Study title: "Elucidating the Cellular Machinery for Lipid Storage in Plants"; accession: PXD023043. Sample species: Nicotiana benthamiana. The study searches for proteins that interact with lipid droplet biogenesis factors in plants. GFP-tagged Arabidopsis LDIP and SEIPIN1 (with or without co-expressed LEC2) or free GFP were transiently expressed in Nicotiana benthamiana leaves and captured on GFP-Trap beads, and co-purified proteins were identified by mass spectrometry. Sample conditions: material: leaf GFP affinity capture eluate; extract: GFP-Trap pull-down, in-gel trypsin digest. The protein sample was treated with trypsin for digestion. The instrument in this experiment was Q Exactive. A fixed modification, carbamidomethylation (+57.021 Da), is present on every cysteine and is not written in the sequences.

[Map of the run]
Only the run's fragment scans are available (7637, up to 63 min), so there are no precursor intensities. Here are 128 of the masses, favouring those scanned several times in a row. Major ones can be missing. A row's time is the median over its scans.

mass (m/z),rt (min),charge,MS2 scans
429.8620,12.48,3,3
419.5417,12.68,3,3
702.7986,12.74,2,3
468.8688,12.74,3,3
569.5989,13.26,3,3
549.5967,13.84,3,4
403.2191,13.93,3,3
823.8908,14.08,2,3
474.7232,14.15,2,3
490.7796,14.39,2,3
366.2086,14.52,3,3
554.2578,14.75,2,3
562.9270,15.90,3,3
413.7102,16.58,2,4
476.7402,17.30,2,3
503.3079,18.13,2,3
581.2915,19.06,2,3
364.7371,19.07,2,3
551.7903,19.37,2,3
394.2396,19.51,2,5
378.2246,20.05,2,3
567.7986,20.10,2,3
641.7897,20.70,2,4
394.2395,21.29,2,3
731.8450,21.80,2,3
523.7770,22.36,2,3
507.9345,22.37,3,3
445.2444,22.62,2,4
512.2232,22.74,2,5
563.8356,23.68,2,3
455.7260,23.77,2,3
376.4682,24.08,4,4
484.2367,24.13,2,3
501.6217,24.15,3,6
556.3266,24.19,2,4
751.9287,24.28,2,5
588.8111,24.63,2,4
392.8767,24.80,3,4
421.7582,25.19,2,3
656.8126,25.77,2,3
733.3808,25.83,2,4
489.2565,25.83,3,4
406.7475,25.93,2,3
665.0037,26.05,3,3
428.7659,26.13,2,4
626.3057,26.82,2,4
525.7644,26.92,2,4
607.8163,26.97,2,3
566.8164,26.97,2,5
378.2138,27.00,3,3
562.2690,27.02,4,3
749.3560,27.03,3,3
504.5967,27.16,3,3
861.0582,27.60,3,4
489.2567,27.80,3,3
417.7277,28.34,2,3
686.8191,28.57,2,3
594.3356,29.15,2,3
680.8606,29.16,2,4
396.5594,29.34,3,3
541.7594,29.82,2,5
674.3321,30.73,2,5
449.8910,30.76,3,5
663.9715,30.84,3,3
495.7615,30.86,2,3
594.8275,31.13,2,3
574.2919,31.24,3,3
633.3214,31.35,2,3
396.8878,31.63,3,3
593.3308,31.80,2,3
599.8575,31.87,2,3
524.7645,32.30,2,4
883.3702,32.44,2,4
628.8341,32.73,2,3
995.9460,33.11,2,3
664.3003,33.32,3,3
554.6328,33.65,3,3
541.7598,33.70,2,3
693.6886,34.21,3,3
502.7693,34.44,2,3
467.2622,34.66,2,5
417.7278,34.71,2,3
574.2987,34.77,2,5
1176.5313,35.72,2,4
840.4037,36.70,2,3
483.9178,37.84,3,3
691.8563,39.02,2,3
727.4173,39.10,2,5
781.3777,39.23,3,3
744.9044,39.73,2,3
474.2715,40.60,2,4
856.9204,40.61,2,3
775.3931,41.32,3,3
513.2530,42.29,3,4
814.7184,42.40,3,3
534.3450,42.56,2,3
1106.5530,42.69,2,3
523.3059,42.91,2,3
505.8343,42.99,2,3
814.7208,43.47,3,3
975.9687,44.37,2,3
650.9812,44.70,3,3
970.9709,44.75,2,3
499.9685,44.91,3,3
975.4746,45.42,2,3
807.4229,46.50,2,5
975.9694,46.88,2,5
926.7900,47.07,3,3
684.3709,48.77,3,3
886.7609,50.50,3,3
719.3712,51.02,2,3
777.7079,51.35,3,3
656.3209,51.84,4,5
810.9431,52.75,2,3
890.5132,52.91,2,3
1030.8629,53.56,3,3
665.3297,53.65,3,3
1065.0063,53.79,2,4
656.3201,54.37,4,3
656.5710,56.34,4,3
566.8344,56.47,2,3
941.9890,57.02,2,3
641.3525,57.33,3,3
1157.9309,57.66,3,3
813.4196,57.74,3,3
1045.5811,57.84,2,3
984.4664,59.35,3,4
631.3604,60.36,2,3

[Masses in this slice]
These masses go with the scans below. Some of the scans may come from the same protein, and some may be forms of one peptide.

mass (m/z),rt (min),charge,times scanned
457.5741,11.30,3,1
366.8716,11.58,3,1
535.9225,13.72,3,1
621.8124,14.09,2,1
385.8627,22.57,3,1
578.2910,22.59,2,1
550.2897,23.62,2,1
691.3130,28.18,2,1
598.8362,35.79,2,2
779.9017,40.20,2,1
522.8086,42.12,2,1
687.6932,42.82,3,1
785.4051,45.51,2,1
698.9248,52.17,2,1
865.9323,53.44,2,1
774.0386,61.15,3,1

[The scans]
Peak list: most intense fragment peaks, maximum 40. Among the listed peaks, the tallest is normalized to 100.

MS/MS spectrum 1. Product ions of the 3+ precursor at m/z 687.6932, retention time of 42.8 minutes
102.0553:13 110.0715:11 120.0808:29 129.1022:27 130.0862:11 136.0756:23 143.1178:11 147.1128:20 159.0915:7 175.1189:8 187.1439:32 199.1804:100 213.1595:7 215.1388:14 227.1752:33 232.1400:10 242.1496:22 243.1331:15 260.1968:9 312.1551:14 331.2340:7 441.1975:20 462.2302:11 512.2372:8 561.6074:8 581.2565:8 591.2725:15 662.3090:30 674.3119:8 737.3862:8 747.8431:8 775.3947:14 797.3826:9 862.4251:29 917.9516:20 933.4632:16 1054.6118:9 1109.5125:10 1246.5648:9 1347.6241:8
Potential peptides: {"LIAGIVFTHEQDYNEALK": "99%"}
From: Coatomer subunit epsilon (LOC104249163, A0A1U7YIA4, Nicotiana sylvestris)
Peak identities:
- 102.0553: E immonium
- 110.0715: H immonium
- 120.0808: F immonium
- 129.1022: y1-H2O
- 130.0862: y1-NH3
- 136.0756: Y immonium
- 147.1128: y1
- 199.1804: a2
- 213.1595: internal IV
- 227.1752: b2
- 242.1496: internal IAG
- 260.1968: y2
- 331.2340: y3
- 674.3119: y11++
- 737.3862: y6
- 747.8431: y12++
- 797.3826: y13++
- 917.9516: y16++
- 1109.5125: y9
- 1246.5648: y10
- 1347.6241: y11

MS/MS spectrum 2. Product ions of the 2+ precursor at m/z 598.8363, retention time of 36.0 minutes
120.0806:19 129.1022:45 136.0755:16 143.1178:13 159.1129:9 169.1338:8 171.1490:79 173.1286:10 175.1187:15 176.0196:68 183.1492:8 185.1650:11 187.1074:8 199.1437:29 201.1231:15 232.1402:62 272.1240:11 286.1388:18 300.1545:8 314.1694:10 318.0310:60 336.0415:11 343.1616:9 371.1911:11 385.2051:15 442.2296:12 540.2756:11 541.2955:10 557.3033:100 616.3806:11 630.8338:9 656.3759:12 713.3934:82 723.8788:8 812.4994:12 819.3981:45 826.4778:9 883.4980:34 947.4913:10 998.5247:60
Potential peptides: {"VVDGLGVPIDGR": "99%"}
From: ATP synthase subunit alpha (atp1, A0A142I0Z1, Nicotiana sylvestris)
Peak identities:
- 171.1490: a2
- 175.1187: y1
- 199.1437: b2
- 232.1402: y2
- 272.1240: internal VDG
- 286.1388: internal DGL
- 314.1694: b3
- 343.1616: internal DGLG
- 371.1911: b4
- 385.2051: internal VDGL
- 540.2756: y5-NH3
- 541.2955: b6
- 557.3033: y5
- 656.3759: y6
- 713.3934: y7
- 826.4778: y8
- 883.4980: y9
- 998.5247: y10

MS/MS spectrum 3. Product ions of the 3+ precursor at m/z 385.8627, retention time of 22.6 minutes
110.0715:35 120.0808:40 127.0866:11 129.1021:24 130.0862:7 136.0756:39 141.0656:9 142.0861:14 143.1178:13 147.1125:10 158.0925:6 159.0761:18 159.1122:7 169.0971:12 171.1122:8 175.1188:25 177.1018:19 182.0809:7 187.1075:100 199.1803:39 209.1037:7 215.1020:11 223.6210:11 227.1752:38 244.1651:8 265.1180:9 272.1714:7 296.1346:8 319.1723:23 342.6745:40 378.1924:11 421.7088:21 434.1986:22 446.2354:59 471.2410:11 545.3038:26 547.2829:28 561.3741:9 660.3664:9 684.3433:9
Potential peptides: {"DVVSAHLDSGR": "99%"}
From: Coatomer subunit beta' (LOC104234605, A0A1U7XHT8, Nicotiana sylvestris)
Peak identities:
- 110.0715: H immonium
- 141.0656: internal SA-H2O
- 158.0925: y1-NH3
- 159.0761: internal SA
- 175.1188: y1
- 187.1075: a2
- 209.1037: internal AH
- 215.1020: b2
- 296.1346: internal SAH
- 319.1723: y3
- 342.6745: y6++
- 378.1924: y7++
- 421.7088: y8++
- 434.1986: y4
- 471.2410: y9++
- 547.2829: y5
- 684.3433: y6

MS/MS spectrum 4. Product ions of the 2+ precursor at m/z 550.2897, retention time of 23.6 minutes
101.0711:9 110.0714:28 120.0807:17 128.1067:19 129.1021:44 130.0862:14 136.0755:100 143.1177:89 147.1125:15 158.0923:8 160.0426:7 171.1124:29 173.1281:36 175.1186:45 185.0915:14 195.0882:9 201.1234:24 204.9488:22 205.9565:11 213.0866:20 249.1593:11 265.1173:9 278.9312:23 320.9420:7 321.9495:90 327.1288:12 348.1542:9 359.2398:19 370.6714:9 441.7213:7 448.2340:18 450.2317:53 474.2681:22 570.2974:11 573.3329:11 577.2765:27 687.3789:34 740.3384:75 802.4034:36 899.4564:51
Potential peptides: {"VTPN(+0.98)NVDIAR": "98%"}
From: Proteasome subunit alpha type (LOC104212832, A0A1U7V288, Nicotiana sylvestris)
Peak identities:
- 158.0923: y1-NH3
- 173.1281: a2
- 175.1186: y1
- 201.1234: b2
- 327.1288: internal PN(+0.98)N
- 359.2398: y3
- 441.7213: y8-NH3++
- 450.2317: y8++
- 474.2681: y4
- 573.3329: y5
- 687.3789: y6
- 802.4034: y7
- 899.4564: y8

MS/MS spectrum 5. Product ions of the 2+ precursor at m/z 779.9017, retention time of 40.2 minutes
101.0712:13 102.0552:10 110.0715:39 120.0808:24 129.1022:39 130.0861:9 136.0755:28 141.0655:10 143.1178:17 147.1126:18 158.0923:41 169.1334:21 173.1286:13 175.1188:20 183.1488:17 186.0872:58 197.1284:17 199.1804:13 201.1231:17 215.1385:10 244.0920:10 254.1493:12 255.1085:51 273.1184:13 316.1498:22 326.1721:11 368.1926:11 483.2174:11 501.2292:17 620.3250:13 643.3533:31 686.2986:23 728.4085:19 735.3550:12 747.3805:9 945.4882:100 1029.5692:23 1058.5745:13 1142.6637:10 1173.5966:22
Potential peptides: {"NASIDIPLDSSADLK": "99%"}
From: Secretory carrier-associated membrane protein (LOC104215272, A0A1U7VLV8, Nicotiana sylvestris)
Peak identities:
- 129.1022: y1-H2O
- 130.0861: y1-NH3
- 147.1126: y1
- 158.0923: a2
- 173.1286: internal SI-CO
- 186.0872: b2
- 201.1231: internal SI
- 255.1085: b3-H2O
- 273.1184: b3
- 316.1498: internal SID
- 326.1721: internal DIP
- 368.1926: b4-H2O
- 483.2174: b5-H2O
- 501.2292: b5
- 620.3250: y6
- 735.3550: y7
- 945.4882: y9
- 1058.5745: y10
- 1173.5966: y11

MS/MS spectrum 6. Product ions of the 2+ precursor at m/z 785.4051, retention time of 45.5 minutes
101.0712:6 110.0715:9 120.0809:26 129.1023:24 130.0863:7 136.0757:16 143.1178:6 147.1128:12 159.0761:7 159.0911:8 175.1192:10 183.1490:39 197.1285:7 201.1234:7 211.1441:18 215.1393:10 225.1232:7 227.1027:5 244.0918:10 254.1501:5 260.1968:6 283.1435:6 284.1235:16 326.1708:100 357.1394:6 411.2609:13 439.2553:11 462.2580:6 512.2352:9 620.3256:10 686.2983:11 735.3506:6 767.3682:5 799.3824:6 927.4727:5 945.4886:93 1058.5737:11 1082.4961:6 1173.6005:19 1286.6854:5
Potential peptides: {"DAPIDIPLDSASDLK": "99%"}
From: a variant or close relative of Secretory carrier-associated membrane protein (LOC104215272, A0A1U7VLV8, Nicotiana sylvestris)
Peak identities:
- 129.1023: y1-H2O
- 130.0863: y1-NH3
- 147.1128: y1
- 159.0761: a2
- 260.1968: y2
- 284.1235: b3
- 326.1708: internal PID
- 439.2553: internal PIDI
- 462.2580: y4
- 512.2352: b5
- 620.3256: y6
- 735.3506: y7
- 927.4727: y9-H2O
- 945.4886: y9
- 1058.5737: y10
- 1173.6005: y11
- 1286.6854: y12

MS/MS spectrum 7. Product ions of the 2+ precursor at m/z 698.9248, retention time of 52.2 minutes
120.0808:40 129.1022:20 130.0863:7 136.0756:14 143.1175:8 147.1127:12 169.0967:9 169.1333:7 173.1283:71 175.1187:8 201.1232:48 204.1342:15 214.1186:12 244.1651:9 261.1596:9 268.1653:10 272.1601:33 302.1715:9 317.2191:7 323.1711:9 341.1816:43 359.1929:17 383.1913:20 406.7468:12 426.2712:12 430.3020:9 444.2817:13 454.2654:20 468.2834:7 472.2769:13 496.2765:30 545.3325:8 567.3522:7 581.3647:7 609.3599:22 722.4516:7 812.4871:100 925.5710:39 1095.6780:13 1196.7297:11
Potential peptides: {"SLTGILPAVDLIGK": "99%"}
From: Secretory carrier-associated membrane protein (LOC104215272, A0A1U7VLV8, Nicotiana sylvestris)
Peak identities:
- 129.1022: y1-H2O
- 130.0863: y1-NH3
- 147.1127: y1
- 169.0967: internal PA
- 173.1283: a2
- 201.1232: b2
- 204.1342: y2
- 268.1653: internal PAV
- 272.1601: internal LTG
- 302.1715: b3
- 317.2191: y3
- 341.1816: b4-H2O
- 359.1929: b4
- 383.1913: internal PAVD
- 406.7468: y8++
- 430.3020: y4
- 444.2817: a5
- 454.2654: b5-H2O
- 472.2769: b5
- 496.2765: internal PAVDL
- 545.3325: y5
- 567.3522: b6-H2O
- 609.3599: internal PAVDLI
- 812.4871: y8
- 925.5710: y9
- 1095.6780: y11
- 1196.7297: y12

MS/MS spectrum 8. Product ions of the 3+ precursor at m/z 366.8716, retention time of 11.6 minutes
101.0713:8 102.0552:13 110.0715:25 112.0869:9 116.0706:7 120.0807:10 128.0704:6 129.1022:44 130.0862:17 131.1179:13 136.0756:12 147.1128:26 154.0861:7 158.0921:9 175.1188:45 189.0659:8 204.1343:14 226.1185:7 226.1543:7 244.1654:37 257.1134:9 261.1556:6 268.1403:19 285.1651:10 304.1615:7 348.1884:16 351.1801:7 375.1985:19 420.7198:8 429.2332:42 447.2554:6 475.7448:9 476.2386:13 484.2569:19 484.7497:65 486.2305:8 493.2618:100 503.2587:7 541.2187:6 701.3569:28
Potential peptides: {"LQRPTQAER": "99%"}
From: ATP-dependent zinc metalloprotease FTSH 5, chloroplastic-like (LOC104220734, A0A1U7W6T7, Nicotiana sylvestris)
Peak identities:
- 101.0713: Q immonium
- 102.0552: E immonium
- 112.0869: R-NH3 immonium
- 158.0921: y1-NH3
- 175.1188: y1
- 285.1651: internal QR
- 304.1615: y2
- 351.1801: y6++
- 375.1985: y3
- 420.7198: y7-NH3++
- 429.2332: y7++
- 484.2569: y8-H2O++
- 484.7497: y8-NH3++
- 486.2305: y4-NH3
- 493.2618: y8++
- 503.2587: y4
- 701.3569: y6

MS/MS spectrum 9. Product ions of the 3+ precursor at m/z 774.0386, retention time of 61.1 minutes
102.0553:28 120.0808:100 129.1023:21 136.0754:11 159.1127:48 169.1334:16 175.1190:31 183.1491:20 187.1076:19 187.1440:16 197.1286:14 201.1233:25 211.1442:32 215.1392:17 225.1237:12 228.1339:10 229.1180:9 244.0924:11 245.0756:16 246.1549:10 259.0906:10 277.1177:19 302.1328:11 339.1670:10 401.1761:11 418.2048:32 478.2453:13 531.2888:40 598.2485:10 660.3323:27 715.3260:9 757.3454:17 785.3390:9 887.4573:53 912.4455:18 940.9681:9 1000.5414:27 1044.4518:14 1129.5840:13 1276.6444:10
Potential peptides: {"SVDEQGVEEAFELLNEINER": "99%"}
From: Coatomer subunit beta' (LOC104234605, A0A1U7XHT8, Nicotiana sylvestris)
Peak identities:
- 102.0553: E immonium
- 120.0808: F immonium
- 159.1127: a2
- 175.1190: y1
- 187.1076: b2
- 201.1233: internal VE-CO
- 228.1339: internal LN
- 229.1180: internal VE
- 244.0924: internal NE
- 245.0756: internal DE
- 259.0906: internal EE
- 277.1177: internal FE
- 302.1328: b3
- 401.1761: y3-NH3
- 418.2048: y3
- 531.2888: y4
- 598.2485: b6-H2O
- 660.3323: y5
- 715.3260: b7
- 757.3454: y6-NH3
- 887.4573: y7
- 1000.5414: y8
- 1044.4518: b10
- 1129.5840: y9
- 1276.6444: y10

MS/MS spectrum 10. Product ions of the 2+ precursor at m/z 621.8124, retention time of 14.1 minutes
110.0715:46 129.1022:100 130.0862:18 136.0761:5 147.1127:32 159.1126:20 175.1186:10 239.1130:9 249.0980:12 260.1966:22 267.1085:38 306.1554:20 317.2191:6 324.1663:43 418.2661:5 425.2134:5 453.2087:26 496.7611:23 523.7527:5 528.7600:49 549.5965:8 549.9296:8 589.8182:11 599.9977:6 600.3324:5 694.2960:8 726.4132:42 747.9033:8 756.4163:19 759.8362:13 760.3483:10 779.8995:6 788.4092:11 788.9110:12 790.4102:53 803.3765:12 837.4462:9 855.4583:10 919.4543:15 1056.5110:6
Potential peptides: {"SVHEPM(+15.99)QTGLK": "99%"}
From: ATP synthase subunit alpha (atp1, A0A142I0Z1, Nicotiana sylvestris)
Peak identities:
- 110.0715: H immonium
- 129.1022: y1-H2O
- 130.0862: y1-NH3
- 147.1127: y1
- 159.1126: a2
- 239.1130: internal HE-CO
- 249.0980: internal HE-H2O
- 260.1966: y2
- 267.1085: internal HE
- 306.1554: b3-H2O
- 317.2191: y3
- 324.1663: b3
- 418.2661: y4
- 425.2134: a4
- 453.2087: b4
- 496.7611: y9-CH4SO++
- 528.7600: y9++
- 726.4132: y7-CH4SO
- 790.4102: y7
- 855.4583: y8-CH4SO
- 919.4543: y8
- 1056.5110: y9

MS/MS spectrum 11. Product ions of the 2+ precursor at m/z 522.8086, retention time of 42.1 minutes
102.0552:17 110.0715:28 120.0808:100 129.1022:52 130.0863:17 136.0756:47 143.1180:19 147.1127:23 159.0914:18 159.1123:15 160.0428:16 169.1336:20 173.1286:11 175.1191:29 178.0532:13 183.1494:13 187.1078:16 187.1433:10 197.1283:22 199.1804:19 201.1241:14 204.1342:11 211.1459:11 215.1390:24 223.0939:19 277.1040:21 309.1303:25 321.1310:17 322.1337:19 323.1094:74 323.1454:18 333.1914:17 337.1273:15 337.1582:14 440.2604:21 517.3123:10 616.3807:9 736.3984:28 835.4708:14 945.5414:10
Potential peptides: {"VSEIVAIWK": "99%"}
From: a variant or close relative of Coatomer subunit beta' (LOC104234605, A0A1U7XHT8, Nicotiana sylvestris)
Peak identities:
- 102.0552: E immonium
- 129.1022: y1-H2O
- 130.0863: y1-NH3
- 147.1127: y1
- 159.0914: W immonium
- 159.1123: a2
- 187.1078: b2
- 333.1914: y2
- 517.3123: y4
- 616.3807: y5
- 945.5414: y8

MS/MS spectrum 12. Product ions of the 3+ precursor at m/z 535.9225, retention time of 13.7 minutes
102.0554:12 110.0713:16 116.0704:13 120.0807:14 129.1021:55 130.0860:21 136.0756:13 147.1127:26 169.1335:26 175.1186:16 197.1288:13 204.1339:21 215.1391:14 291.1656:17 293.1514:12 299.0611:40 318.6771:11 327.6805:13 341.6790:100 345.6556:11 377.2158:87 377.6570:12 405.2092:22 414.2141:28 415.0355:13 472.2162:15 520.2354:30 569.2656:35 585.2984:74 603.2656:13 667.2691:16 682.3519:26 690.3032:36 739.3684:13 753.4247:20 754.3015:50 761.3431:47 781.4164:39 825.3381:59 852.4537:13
Potential peptides: {"IGREEPVASM(+15.99)DNSGK": "99%"}
From: a variant or close relative of Coatomer subunit beta' (LOC104234605, A0A1U7XHT8, Nicotiana sylvestris)
Peak identities:
- 102.0554: E immonium
- 129.1021: y1-H2O
- 130.0860: y1-NH3
- 147.1127: y1
- 169.1335: internal PV-CO
- 197.1288: internal PV
- 204.1339: y2
- 291.1656: y3
- 293.1514: b5++
- 341.6790: b6++
- 345.6556: y7-CH4SO++
- 377.6570: y7++
- 405.2092: y4
- 472.2162: internal GREE
- 520.2354: y5
- 585.2984: b5
- 667.2691: y6
- 682.3519: b6
- 690.3032: y7-CH4SO
- 753.4247: a7
- 754.3015: y7
- 761.3431: y8-CH4SO
- 781.4164: b7
- 825.3381: y8
- 852.4537: b8

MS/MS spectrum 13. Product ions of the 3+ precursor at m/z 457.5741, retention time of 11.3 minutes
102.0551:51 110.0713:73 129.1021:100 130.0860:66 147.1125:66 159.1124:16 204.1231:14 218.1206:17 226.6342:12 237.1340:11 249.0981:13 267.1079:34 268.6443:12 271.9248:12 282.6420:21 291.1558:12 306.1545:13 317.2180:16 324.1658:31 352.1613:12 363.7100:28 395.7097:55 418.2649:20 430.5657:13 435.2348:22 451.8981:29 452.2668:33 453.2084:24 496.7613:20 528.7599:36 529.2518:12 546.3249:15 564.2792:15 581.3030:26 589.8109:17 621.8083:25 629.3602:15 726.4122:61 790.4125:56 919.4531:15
Against scan 10, this peptide measures about 128.09 Da heavier. The peaks in common include that scan's y1, y3, y4, y7, y8 and y9++. Shifted by that mass: that scan's b4 to 581.3030 (b5 here).
Potential peptides: {"KSVHEPM(+15.99)QTGLK": "99%"}
From: ATP synthase subunit alpha (atp1, A0A142I0Z1, Nicotiana sylvestris)
Peak identities:
- 102.0551: E immonium
- 110.0713: H immonium
- 129.1021: y1-H2O
- 130.0860: y1-NH3
- 147.1125: y1
- 159.1124: y3++
- 218.1206: b4-NH3++
- 226.6342: b4++
- 237.1340: internal VH
- 249.0981: internal HE-H2O
- 267.1079: internal HE
- 282.6420: b5-NH3++
- 291.1558: b5++
- 306.1545: internal SVH-H2O
- 317.2180: y3
- 324.1658: internal SVH
- 363.7100: y7-CH4SO++
- 395.7097: y7++
- 418.2649: y4
- 435.2348: b4-NH3
- 451.8981: parent-NH3+++
- 453.2084: internal SVHE
- 496.7613: y9-CH4SO++
- 528.7599: y9++
- 546.3249: y5
- 564.2792: b5-NH3
- 581.3030: b5
- 589.8109: y11-CH4SO++
- 621.8083: y11++
- 629.3602: y6-CH4SO
- 726.4122: y7-CH4SO
- 790.4125: y7
- 919.4531: y8

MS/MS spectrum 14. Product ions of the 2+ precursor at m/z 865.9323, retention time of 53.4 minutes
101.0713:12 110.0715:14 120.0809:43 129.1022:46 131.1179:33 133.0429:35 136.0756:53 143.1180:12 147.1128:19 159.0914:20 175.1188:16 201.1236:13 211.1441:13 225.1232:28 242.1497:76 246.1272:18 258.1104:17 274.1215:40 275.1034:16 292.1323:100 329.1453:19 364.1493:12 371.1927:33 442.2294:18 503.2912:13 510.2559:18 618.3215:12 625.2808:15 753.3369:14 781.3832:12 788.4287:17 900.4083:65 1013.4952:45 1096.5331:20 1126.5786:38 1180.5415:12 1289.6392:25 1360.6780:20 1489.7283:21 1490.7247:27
Potential peptides: {"IQEAYLIFQDFSEK": "99%"}
From: Coatomer subunit epsilon (LOC104249163, A0A1U7YIA4, Nicotiana sylvestris)
Peak identities:
- 101.0713: Q immonium
- 120.0809: F immonium
- 129.1022: y1-H2O
- 136.0756: Y immonium
- 147.1128: y1
- 225.1232: b2-NH3
- 242.1497: b2
- 258.1104: internal QE
- 329.1453: internal QEA
- 364.1493: internal EAY
- 371.1927: b3
- 442.2294: b4
- 510.2559: y4
- 625.2808: y5
- 753.3369: y6
- 900.4083: y7
- 1013.4952: y8
- 1126.5786: y9
- 1289.6392: y10
- 1360.6780: y11
- 1489.7283: y12
- 1490.7247: y12 iso1

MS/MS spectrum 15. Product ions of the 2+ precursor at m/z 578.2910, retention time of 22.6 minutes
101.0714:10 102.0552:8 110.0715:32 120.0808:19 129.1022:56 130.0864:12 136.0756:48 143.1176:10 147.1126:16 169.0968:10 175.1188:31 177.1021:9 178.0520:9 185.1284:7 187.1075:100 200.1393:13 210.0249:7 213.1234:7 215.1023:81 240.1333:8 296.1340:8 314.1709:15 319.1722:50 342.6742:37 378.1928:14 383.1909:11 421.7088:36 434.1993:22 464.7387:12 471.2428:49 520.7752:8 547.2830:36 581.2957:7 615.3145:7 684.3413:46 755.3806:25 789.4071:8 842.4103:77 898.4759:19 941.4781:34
The same neutral mass as scan 3, at another charge and at about the same time. Shared peaks include that scan's y3, y4, y5, y6, y6++, y7++, y8++ and y9++.
Potential peptides: {"DVVSAHLDSGR": "99%"}
From: Coatomer subunit beta' (LOC104234605, A0A1U7XHT8, Nicotiana sylvestris)
Peak identities:
- 110.0715: H immonium
- 175.1188: y1
- 187.1075: a2
- 215.1023: b2
- 296.1340: internal SAH
- 314.1709: b3
- 319.1722: y3
- 342.6742: y6++
- 378.1928: y7++
- 383.1909: b4-H2O
- 421.7088: y8++
- 434.1993: y4
- 471.2428: y9++
- 520.7752: y10++
- 547.2830: y5
- 684.3413: y6
- 755.3806: y7
- 842.4103: y8
- 941.4781: y9

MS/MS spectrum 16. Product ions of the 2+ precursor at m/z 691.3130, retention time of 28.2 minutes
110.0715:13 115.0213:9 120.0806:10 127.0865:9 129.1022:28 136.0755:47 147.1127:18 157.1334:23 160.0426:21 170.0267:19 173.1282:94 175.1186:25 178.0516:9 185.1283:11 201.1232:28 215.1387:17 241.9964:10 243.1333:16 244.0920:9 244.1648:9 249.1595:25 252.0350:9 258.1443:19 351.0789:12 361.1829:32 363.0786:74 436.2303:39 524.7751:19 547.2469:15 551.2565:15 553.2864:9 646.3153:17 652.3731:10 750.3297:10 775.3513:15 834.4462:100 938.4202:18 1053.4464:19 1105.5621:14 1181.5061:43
Potential peptides: {"SIGADYEVADGER": "99%"}
From: Coatomer subunit beta' (LOC104234605, A0A1U7XHT8, Nicotiana sylvestris)
Peak identities:
- 136.0755: Y immonium
- 173.1282: a2
- 175.1186: y1
- 201.1232: b2
- 244.0920: internal GAD
- 258.1443: b3
- 361.1829: y3
- 547.2469: y5
- 646.3153: y6
- 775.3513: y7
- 938.4202: y8
- 1053.4464: y9
- 1181.5061: y11

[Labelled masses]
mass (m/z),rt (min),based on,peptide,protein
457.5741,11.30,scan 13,KSVHEPM(+15.99)QTGLK,atp1
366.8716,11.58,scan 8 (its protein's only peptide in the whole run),LQRPTQAER,"ATP-dependent zinc metalloprotease FTSH 5, chloroplastic-like (A0A1U7W6T7) (rests on one peptide)"
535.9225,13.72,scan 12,IGREEPVASM(+15.99)DNSGK,a variant or close relative of Coatomer subunit beta' (A0A1U7XHT8)
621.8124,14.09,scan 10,SVHEPM(+15.99)QTGLK,atp1
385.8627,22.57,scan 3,DVVSAHLDSGR,Coatomer subunit beta' (A0A1U7XHT8)
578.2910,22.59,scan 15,DVVSAHLDSGR,Coatomer subunit beta' (A0A1U7XHT8)
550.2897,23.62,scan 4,VTPN(+0.98)NVDIAR,Proteasome subunit alpha type (A0A1U7V288)
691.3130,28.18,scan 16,SIGADYEVADGER,Coatomer subunit beta' (A0A1U7XHT8)
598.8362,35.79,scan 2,VVDGLGVPIDGR,atp1
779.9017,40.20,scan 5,NASIDIPLDSSADLK,Secretory carrier-associated membrane protein (A0A1U7VLV8)
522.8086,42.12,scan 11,VSEIVAIWK,a variant or close relative of Coatomer subunit beta' (A0A1U7XHT8)
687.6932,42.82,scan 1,LIAGIVFTHEQDYNEALK,Coatomer subunit epsilon (A0A1U7YIA4)
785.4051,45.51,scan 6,DAPIDIPLDSASDLK,a variant or close relative of Secretory carrier-associated membrane protein (A0A1U7VLV8)
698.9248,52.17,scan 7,SLTGILPAVDLIGK,Secretory carrier-associated membrane protein (A0A1U7VLV8)
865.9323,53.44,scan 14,IQEAYLIFQDFSEK,Coatomer subunit epsilon (A0A1U7YIA4)
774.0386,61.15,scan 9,SVDEQGVEEAFELLNEINER,Coatomer subunit beta' (A0A1U7XHT8)

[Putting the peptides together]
- Scans 1 and 14: 2 peptides of Coatomer subunit epsilon (LOC104249163, A0A1U7YIA4, Nicotiana sylvestris). These scans cover residues 110-127 and 187-200 of its 291 residues.
- Scans 2, 10 and 13: 3 peptides of ATP synthase subunit alpha (atp1, A0A142I0Z1, Nicotiana sylvestris). These scans cover residues 109-120 and 142-153 of its 509 residues.
- Scans 3, 9, 11, 12, 15 and 16: 5 peptides of Coatomer subunit beta' (LOC104234605, A0A1U7XHT8, Nicotiana sylvestris) or of its close relatives.
- Scans 5, 6 and 7: 3 peptides of Secretory carrier-associated membrane protein (LOC104215272, A0A1U7VLV8, Nicotiana sylvestris) or of its close relatives.